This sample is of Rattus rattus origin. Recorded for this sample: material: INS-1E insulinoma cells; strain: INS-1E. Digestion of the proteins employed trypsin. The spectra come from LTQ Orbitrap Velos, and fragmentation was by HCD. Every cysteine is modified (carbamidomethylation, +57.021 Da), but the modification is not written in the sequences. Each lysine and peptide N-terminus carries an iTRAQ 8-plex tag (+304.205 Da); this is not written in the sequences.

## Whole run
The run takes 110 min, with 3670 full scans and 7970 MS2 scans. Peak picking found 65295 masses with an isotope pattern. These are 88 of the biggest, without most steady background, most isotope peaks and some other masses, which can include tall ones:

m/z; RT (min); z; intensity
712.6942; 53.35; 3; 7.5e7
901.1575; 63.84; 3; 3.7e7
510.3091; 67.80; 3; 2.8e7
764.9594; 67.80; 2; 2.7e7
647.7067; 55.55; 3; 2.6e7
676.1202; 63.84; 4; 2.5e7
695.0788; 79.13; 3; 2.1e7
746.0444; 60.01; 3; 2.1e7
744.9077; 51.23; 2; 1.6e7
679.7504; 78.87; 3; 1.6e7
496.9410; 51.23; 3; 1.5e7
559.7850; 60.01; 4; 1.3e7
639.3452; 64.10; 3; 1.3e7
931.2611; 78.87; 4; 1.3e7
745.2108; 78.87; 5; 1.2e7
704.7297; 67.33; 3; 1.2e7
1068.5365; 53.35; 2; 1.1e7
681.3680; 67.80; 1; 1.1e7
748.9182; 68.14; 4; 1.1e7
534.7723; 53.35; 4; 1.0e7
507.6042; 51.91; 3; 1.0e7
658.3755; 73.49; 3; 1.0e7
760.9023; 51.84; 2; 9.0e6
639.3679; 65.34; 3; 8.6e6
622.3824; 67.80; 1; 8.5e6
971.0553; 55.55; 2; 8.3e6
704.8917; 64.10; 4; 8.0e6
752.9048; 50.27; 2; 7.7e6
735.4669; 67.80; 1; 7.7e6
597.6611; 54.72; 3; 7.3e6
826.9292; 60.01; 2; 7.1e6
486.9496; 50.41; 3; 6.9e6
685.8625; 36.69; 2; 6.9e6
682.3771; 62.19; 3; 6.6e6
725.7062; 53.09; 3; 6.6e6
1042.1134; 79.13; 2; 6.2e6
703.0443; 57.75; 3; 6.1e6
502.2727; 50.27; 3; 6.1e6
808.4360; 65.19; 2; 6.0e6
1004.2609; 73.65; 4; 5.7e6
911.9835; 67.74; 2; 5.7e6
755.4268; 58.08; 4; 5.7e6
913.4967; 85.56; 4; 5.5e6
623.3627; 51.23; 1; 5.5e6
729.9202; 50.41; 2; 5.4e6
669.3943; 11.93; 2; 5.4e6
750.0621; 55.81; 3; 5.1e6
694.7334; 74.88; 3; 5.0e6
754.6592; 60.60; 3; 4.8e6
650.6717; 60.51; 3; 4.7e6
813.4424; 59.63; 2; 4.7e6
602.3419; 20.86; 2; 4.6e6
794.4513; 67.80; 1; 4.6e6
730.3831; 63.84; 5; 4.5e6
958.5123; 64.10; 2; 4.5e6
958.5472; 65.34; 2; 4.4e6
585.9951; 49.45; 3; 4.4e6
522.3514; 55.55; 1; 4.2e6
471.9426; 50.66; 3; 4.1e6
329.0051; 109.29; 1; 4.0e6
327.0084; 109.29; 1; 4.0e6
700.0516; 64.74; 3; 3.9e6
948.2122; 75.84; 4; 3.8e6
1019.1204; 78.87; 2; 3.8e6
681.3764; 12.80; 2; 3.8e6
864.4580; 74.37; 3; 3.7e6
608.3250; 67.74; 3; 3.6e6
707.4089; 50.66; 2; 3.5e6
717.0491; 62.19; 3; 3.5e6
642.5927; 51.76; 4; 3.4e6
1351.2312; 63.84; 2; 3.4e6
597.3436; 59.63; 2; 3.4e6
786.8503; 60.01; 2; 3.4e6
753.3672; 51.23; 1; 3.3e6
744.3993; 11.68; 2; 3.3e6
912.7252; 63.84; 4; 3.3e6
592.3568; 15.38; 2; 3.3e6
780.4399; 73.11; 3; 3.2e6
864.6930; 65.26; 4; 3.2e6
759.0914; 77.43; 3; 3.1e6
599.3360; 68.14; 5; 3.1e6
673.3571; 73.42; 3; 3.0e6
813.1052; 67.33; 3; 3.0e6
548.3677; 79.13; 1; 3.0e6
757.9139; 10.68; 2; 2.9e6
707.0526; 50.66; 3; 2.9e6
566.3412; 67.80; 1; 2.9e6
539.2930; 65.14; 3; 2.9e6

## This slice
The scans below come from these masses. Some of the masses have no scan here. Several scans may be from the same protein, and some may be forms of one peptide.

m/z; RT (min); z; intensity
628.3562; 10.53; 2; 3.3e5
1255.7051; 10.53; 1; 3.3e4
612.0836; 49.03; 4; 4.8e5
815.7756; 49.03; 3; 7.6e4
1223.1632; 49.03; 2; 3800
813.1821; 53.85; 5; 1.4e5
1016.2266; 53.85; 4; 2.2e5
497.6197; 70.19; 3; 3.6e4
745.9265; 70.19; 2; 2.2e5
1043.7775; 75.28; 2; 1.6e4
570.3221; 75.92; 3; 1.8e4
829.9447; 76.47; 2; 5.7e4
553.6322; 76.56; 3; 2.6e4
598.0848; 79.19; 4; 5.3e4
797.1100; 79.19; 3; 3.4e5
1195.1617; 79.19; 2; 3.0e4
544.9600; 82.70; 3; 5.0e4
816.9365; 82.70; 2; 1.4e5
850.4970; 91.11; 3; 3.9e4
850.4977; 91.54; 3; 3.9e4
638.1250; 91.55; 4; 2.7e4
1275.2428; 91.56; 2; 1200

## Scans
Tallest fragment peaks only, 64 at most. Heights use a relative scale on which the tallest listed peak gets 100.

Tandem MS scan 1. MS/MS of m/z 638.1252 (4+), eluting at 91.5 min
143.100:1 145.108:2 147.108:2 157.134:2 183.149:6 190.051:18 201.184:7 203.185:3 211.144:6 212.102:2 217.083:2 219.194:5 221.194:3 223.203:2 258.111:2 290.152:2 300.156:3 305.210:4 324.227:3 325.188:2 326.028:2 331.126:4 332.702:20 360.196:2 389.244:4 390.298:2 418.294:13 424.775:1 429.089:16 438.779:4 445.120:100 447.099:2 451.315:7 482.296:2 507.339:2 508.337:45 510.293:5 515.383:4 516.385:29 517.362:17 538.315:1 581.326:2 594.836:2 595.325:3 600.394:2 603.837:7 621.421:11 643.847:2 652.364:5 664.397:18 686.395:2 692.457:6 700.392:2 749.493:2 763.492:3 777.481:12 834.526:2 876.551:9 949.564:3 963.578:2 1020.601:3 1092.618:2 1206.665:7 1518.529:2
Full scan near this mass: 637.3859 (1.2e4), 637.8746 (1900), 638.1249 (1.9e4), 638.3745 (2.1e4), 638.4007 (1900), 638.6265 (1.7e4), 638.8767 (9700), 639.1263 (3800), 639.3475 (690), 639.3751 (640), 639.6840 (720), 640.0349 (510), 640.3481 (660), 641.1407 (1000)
Annotation: 258.11 ADA internal; 300.16 LAD internal; 305.21 whole tag; 324.23 PLL internal; 325.19 NPL internal; 331.13 SEN internal; 360.20 VM(+15.99)L internal; 390.30 a1; 418.29 b1; 451.32 y1; 508.34 y2; 510.29 PLLAD internal; 517.36 b2; 581.33 PLLADA internal; 600.39 b3-CH4SO; 621.42 y3; 664.40 b3; 692.46 y4; 749.49 a4; 763.49 y5; 777.48 b4; 834.53 y6; 876.55 b5; 949.56 y7; 963.58 b6; 1020.60 y8; 1092.62 b7; 1206.67 b8
Match: IVM(+15.99)LVSENPLLADAAALGK, 0.99
Source protein: Ankyrin repeat and MYND domain containing 2 (Ankmy2, A0ABK0LW01, Rattus norvegicus)

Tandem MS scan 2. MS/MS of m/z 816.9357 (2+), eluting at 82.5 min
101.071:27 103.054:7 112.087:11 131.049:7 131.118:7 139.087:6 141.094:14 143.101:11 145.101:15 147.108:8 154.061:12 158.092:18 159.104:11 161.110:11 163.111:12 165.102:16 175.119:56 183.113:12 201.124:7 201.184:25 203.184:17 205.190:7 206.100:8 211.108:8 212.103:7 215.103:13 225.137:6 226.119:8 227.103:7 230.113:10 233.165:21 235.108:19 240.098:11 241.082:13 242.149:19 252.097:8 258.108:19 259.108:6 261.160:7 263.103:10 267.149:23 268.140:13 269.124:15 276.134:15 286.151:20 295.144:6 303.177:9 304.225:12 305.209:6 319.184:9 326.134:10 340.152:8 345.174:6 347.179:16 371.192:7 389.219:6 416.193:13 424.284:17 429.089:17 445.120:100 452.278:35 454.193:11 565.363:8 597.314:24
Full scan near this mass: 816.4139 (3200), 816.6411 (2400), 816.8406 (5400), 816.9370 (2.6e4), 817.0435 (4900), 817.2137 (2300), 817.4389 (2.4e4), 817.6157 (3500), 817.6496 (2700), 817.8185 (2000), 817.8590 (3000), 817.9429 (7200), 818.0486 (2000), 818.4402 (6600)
Annotation: 101.07 imm. Q; 112.09 imm. R-NH3; 158.09 y1-NH3; 175.12 y1; 286.15 y2-NH3; 303.18 y2; 305.21 whole tag; 371.19 LQE internal; 424.28 a1; 452.28 b1; 565.36 b2; 597.31 y4
Match: FLQEVDFFQR, 0.99
Source protein: Integrator complex subunit 4 (Ints4, A0ABK0LSN0, Rattus norvegicus)

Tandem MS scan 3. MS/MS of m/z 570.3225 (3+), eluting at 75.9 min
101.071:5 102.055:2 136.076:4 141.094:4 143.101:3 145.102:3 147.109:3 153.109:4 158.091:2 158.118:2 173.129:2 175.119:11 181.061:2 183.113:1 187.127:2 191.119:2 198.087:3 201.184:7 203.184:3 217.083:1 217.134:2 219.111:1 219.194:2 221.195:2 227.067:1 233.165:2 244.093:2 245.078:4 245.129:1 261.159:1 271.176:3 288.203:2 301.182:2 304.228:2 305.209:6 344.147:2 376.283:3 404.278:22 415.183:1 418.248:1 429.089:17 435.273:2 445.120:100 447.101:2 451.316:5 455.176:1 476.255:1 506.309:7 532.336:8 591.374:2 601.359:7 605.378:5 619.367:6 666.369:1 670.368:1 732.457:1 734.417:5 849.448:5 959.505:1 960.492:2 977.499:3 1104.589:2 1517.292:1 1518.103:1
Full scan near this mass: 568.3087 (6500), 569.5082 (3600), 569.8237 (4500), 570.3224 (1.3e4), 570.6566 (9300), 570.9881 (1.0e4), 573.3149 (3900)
Annotation: 101.07 imm. Q; 102.06 imm. E; 158.09 y1-NH3; 175.12 y1; 271.18 y2-NH3; 288.20 y2; 305.21 whole tag; 344.15 DEV internal; 376.28 a1; 404.28 b1; 415.18 DEVA internal; 418.25 y3-NH3; 435.27 y3; 506.31 y4; 532.34 b2; 591.37 a3; 601.36 b3-H2O; 605.38 y5; 619.37 b3; 732.46 b4; 734.42 y6; 849.45 y7; 959.51 y8-H2O; 960.49 y8-NH3; 977.50 y8; 1104.59 b7
Match: VQSLQDEVAFLR, 0.99
Source protein: Neurofilament medium polypeptide (Nefm, P12839, Rattus norvegicus)

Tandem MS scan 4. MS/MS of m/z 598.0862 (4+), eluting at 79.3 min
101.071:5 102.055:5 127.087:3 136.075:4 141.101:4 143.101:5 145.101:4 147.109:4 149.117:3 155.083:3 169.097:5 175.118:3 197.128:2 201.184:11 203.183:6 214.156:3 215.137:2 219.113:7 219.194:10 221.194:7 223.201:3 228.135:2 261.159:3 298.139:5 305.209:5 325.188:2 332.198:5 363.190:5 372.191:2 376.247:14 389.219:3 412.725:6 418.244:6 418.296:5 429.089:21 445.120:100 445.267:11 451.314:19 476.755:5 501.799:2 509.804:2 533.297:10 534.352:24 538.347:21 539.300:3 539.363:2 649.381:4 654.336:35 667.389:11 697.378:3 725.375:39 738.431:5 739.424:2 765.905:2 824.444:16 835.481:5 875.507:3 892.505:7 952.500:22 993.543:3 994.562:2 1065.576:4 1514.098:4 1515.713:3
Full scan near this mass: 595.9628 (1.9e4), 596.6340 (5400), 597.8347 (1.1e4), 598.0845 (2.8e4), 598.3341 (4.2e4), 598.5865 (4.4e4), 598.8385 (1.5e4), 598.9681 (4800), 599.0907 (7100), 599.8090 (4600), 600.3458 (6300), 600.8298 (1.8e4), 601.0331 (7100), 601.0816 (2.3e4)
Annotation: 101.07 imm. Q; 102.06 imm. E; 127.09 GP-CO internal; 136.08 imm. Y; 141.10 PA-CO internal; 155.08 GP internal; 169.10 PA internal; 197.13 LT-H2O internal; 215.14 LT internal; 219.11 FA internal; 228.14 VQ internal; 261.16 y2-NH3++; 298.14 PAE internal; 305.21 whole tag; 325.19 y3-H2O++; 332.20 LFA internal; 376.25 b1; 389.22 QLF internal; 418.24 y5++; 451.31 y1; 538.35 y2; 539.30 b2; 649.38 y3-H2O; 654.34 b3; 667.39 y3; 697.38 a4; 725.38 b4; 738.43 y4; 739.42 y4 isotope; 824.44 b5; 835.48 y5; 892.51 y6; 952.50 b6; 993.54 y7; 994.56 y7 isotope; 1065.58 b7
Match: AYDAVQLFALTGPAESK, 0.99
Source protein: Guanine nucleotide-binding protein G(z) subunit alpha (Gnaz, P19627, Rattus norvegicus)

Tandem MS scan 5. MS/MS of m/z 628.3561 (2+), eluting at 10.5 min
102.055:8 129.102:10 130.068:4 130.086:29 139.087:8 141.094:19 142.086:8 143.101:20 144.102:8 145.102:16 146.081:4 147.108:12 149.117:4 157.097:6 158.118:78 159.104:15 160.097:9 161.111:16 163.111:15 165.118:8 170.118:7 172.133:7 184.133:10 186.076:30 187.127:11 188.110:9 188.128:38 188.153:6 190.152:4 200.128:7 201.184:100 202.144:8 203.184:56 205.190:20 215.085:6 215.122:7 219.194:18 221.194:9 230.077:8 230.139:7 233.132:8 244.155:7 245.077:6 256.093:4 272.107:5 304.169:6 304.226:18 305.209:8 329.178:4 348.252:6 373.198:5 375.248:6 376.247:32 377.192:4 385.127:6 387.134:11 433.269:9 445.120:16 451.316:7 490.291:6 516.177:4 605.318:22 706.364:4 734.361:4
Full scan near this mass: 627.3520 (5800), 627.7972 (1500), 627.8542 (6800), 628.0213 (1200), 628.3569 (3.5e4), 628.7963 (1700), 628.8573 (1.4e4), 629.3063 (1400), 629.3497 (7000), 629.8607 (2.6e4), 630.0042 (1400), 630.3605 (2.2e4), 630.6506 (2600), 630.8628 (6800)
Annotation: 102.06 imm. E; 305.21 whole tag; 348.25 a1; 376.25 b1; 433.27 b2; 451.32 y1; 490.29 b3; 605.32 b4; 706.36 a5; 734.36 b5
Match: AGGDEAK, 0.90
Source protein: Na(+)/H(+) exchange regulatory cofactor NHE-RF1 (Nherf1, Q9JJ19, Rattus norvegicus)

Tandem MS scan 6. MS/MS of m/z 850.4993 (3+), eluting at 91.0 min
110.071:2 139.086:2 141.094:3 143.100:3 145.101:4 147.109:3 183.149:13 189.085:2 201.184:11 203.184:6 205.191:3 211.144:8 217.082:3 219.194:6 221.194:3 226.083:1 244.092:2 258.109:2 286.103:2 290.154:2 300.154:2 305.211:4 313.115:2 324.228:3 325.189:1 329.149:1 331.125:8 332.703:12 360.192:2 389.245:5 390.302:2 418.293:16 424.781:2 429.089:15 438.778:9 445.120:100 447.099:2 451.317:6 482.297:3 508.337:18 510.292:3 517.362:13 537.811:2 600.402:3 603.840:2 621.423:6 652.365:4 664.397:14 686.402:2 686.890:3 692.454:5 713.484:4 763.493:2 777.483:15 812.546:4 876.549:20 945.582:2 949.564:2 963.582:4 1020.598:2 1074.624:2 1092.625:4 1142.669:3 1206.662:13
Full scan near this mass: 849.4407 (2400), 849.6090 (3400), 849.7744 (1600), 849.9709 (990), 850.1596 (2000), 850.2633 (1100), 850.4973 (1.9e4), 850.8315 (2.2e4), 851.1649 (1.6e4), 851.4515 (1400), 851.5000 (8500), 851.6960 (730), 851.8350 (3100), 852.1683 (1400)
Same neutral mass as scan 1, in a different charge state. Shared peaks include scan 1's b8, y1, y2, y3, y4, y5, y7 and y8.
Annotation: 258.11 ADA internal; 300.15 LAD internal; 305.21 whole tag; 313.12 SEN-H2O internal; 324.23 PLL internal; 325.19 NPL internal; 329.15 ADAA internal; 331.13 SEN internal; 360.19 VM(+15.99)L internal; 390.30 a1; 418.29 b1; 451.32 y1; 508.34 y2; 510.29 PLLAD internal; 517.36 b2; 600.40 b3-CH4SO; 621.42 y3; 664.40 b3; 692.45 y4; 713.48 b4-CH4SO; 763.49 y5; 777.48 b4; 812.55 b5-CH4SO; 876.55 b5; 945.58 b6-H2O; 949.56 y7; 963.58 b6; 1020.60 y8; 1074.62 b7-H2O; 1092.63 b7; 1142.67 b8-CH4SO; 1206.66 b8
Match: IVM(+15.99)LVSENPLLADAAALGK, 0.99
Source protein: Ankyrin repeat and MYND domain containing 2 (Ankmy2, A0ABK0LW01, Rattus norvegicus)

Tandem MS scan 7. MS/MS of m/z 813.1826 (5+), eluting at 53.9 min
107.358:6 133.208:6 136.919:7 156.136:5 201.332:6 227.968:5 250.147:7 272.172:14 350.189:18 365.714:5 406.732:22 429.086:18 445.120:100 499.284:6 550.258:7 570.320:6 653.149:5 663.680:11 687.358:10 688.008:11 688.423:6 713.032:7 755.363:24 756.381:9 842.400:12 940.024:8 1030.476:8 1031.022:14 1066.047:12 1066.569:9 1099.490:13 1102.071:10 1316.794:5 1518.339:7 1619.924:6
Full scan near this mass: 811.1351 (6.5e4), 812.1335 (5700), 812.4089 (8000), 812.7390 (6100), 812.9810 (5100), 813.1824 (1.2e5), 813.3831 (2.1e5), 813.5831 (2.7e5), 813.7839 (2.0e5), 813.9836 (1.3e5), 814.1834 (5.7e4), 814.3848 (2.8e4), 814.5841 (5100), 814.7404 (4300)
Annotation: 250.15 b2++; 272.17 y2; 350.19 b4++; 406.73 b5++; 499.28 b2; 550.26 y9++; 570.32 b3; 663.68 b16+++; 687.36 b17+++; 755.36 y6; 842.40 y7; 1066.05 b18++; 1099.49 y9
Match: GHAELVCLSGPHPVTEAAASEGAGTDSGPCSPEEQPR, 0.90
Source protein: Esterase OVCA2 (Ovca2, A6HGP6, Rattus norvegicus)

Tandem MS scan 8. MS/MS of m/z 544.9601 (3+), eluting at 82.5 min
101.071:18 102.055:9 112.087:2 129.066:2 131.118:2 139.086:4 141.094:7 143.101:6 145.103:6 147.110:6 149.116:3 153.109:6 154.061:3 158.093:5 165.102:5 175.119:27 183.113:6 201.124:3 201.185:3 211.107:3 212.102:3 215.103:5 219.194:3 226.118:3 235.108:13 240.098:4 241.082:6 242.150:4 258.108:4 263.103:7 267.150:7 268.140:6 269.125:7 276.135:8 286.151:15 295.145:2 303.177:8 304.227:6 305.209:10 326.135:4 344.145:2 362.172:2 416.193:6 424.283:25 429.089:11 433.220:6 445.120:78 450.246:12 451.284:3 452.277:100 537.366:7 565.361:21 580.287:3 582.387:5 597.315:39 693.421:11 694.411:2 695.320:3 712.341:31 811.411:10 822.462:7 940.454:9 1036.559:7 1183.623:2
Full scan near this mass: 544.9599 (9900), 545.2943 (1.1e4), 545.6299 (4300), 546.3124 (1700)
Same neutral mass as scan 2, at another charge and at about the same time. Recurring here: scan 2's b1, b2, y1, y2 and y4.
Annotation: 101.07 imm. Q; 102.06 imm. E; 112.09 imm. R-NH3; 158.09 y1-NH3; 175.12 y1; 215.10 VD internal; 235.11 DF-CO internal; 240.10 QE-H2O internal; 242.15 LQ internal; 258.11 QE internal; 263.10 DF internal; 267.15 FF-CO internal; 276.14 FQ internal; 286.15 y2-NH3; 295.15 FF internal; 303.18 y2; 305.21 whole tag; 326.14 EVD-H2O internal; 344.15 EVD internal; 362.17 VDF internal; 424.28 a1; 433.22 y3-NH3; 450.25 y3; 452.28 b1; 537.37 a2; 565.36 b2; 580.29 y4-NH3; 597.32 y4; 693.42 b3; 695.32 y5-NH3; 712.34 y5; 811.41 y6; 822.46 b4; 940.45 y7; 1036.56 b6; 1183.62 b7
Match: FLQEVDFFQR, 0.99
Source protein: Integrator complex subunit 4 (Ints4, A0ABK0LSN0, Rattus norvegicus)

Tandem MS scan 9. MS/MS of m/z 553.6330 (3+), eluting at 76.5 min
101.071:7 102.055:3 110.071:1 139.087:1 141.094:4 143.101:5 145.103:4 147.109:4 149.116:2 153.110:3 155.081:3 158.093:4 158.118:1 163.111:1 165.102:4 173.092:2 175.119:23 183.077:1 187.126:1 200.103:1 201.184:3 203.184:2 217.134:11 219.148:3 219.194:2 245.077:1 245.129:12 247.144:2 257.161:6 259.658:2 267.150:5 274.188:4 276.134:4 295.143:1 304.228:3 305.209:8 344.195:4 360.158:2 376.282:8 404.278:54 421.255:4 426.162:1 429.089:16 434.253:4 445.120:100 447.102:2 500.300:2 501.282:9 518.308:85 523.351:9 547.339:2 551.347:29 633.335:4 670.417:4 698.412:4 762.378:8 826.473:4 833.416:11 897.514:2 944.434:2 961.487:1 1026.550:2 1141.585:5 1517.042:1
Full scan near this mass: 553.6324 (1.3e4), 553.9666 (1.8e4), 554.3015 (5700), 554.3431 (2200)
Annotation: 101.07 imm. Q; 102.06 imm. E; 158.09 y1-NH3; 175.12 y1; 200.10 QA internal; 217.13 PF-CO internal; 219.15 FV-CO internal; 245.08 ED internal; 245.13 PF internal; 247.14 FV internal; 257.16 y2-NH3; 259.66 y4++; 267.15 FF-CO internal; 274.19 y2; 276.13 FQ internal; 295.14 FF internal; 305.21 whole tag; 344.20 PFV internal; 360.16 DPF internal; 376.28 a1; 404.28 b1; 421.26 y3; 500.30 y4-H2O; 501.28 y4-NH3; 518.31 y4; 523.35 a2; 551.35 b2; 633.34 y5; 670.42 a3; 698.41 b3; 762.38 y6; 826.47 b4; 833.42 y7; 897.51 b5; 944.43 y8-NH3; 1026.55 b6; 1141.59 b7
Match: VFFQAEDPFVR, 0.99
Source protein: Activator of basal transcription 1 (Abt1, Q4KLM5, Rattus norvegicus)

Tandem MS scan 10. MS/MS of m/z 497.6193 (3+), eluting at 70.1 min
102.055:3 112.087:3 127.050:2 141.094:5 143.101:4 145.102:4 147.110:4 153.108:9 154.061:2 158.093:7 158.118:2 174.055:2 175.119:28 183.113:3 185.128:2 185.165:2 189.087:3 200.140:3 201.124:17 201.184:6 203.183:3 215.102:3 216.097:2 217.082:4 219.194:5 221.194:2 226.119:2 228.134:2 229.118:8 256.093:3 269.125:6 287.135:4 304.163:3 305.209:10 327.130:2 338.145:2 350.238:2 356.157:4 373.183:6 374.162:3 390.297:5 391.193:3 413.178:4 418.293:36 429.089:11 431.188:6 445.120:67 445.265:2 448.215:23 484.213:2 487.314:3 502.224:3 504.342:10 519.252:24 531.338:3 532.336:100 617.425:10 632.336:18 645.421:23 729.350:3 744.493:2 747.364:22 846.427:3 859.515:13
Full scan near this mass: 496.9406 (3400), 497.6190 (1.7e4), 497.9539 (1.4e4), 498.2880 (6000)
Annotation: 102.06 imm. E; 112.09 imm. R-NH3; 158.09 y1-NH3; 175.12 y1; 185.13 LA internal; 189.09 SE-CO internal; 200.14 NL-CO internal; 201.12 DL-CO internal; 215.10 VD internal; 216.10 y4-NH3++; 217.08 SE internal; 228.13 NL internal; 229.12 DL internal; 287.14 y2-NH3; 304.16 y2; 305.21 whole tag; 373.18 y3-H2O; 374.16 y3-NH3; 390.30 a1; 391.19 y3; 418.29 b1; 431.19 y4-NH3; 448.22 y4; 502.22 y5-NH3; 504.34 a2; 519.25 y5; 532.34 b2; 617.43 a3; 632.34 y6; 645.42 b3; 729.35 y7-H2O; 744.49 b4; 747.36 y7; 846.43 y8; 859.52 b5
Match: LNLVDLAGSER, 0.85 or INLVDLAGSER, 0.10
Leucine and isoleucine cannot be told apart here.
Source protein: Kinesin-like protein (Kif3b, A0ABK0LAF7, Rattus norvegicus) (or a close relative)

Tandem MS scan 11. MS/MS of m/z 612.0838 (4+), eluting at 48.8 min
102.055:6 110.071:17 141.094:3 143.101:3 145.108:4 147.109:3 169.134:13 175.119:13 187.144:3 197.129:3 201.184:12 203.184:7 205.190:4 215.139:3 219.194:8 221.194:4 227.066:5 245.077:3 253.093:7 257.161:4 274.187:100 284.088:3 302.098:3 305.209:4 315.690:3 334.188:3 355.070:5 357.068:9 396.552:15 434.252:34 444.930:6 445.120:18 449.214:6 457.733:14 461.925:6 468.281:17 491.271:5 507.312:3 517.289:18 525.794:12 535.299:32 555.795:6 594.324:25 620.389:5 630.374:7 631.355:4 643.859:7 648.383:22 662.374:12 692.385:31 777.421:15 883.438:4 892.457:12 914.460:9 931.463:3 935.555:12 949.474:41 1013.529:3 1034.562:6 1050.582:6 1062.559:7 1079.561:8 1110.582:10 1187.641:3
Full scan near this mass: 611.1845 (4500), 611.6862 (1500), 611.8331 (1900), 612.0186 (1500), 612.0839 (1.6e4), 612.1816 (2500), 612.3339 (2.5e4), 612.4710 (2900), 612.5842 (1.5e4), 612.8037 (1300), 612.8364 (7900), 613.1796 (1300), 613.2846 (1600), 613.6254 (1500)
Annotation: 102.06 imm. E; 110.07 imm. H; 169.13 PV-CO internal; 175.12 y1; 187.14 TL-CO internal; 197.13 PV internal; 215.14 TL internal; 227.07 ED-H2O internal; 245.08 ED internal; 253.09 HD internal; 257.16 y2-NH3; 274.19 y2; 284.09 EDG-H2O internal; 302.10 EDG internal; 305.21 whole tag; 334.19 PVH internal; 396.55 y8+++; 434.25 b1; 449.21 PVHD internal; 461.93 y10+++; 468.28 y6++; 517.29 b2-H2O; 525.79 y7++; 535.30 b2; 594.32 y8++; 620.39 a3; 630.37 b3-H2O; 643.86 y9++; 648.38 b3; 662.37 DGKG internal; 692.39 y10++; 777.42 b4; 892.46 b5; 931.46 b6-H2O; 935.56 y6; 949.47 b6; 1034.56 a7; 1050.58 y7; 1062.56 b7; 1187.64 y8
Match: ETLEDGLPVHDGKGDVR, 0.99
Source protein: Heme oxygenase 2 (Hmox2, P23711, Rattus norvegicus)

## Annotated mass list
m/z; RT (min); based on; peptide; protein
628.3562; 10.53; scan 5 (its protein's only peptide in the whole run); AGGDEAK; Nherf1 (rests on one peptide)
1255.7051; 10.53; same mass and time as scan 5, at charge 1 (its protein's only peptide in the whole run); AGGDEAK; Nherf1 (rests on one peptide)
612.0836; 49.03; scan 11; ETLEDGLPVHDGKGDVR; Hmox2
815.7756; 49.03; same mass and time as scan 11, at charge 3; ETLEDGLPVHDGKGDVR; Hmox2
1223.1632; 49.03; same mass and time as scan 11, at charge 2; ETLEDGLPVHDGKGDVR; Hmox2
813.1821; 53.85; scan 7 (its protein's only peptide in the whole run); GHAELVCLSGPHPVTEAAASEGAGTDSGPCSPEEQPR; Ovca2 (rests on one peptide)
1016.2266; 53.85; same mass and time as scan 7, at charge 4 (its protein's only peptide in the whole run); GHAELVCLSGPHPVTEAAASEGAGTDSGPCSPEEQPR; Ovca2 (rests on one peptide)
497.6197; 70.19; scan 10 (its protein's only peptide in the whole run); LNLVDLAGSER; Kif3b (or a close relative) (rests on one peptide)
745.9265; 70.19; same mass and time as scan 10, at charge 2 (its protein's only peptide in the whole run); LNLVDLAGSER; Kif3b (or a close relative) (rests on one peptide)
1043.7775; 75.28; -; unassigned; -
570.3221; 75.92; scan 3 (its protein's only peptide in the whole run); VQSLQDEVAFLR; Nefm (rests on one peptide)
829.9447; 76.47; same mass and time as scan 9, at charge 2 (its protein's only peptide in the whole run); VFFQAEDPFVR; Abt1 (rests on one peptide)
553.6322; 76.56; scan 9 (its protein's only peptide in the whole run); VFFQAEDPFVR; Abt1 (rests on one peptide)
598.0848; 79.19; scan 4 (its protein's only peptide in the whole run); AYDAVQLFALTGPAESK; Gnaz (rests on one peptide)
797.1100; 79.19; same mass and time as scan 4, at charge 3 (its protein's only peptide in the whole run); AYDAVQLFALTGPAESK; Gnaz (rests on one peptide)
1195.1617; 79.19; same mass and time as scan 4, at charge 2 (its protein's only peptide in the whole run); AYDAVQLFALTGPAESK; Gnaz (rests on one peptide)
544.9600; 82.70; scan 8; FLQEVDFFQR; Ints4
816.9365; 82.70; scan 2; FLQEVDFFQR; Ints4
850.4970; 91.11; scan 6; IVM(+15.99)LVSENPLLADAAALGK; Ankmy2
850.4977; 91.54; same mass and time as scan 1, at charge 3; IVM(+15.99)LVSENPLLADAAALGK; Ankmy2
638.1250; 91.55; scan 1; IVM(+15.99)LVSENPLLADAAALGK; Ankmy2
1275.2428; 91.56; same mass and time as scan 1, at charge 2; IVM(+15.99)LVSENPLLADAAALGK; Ankmy2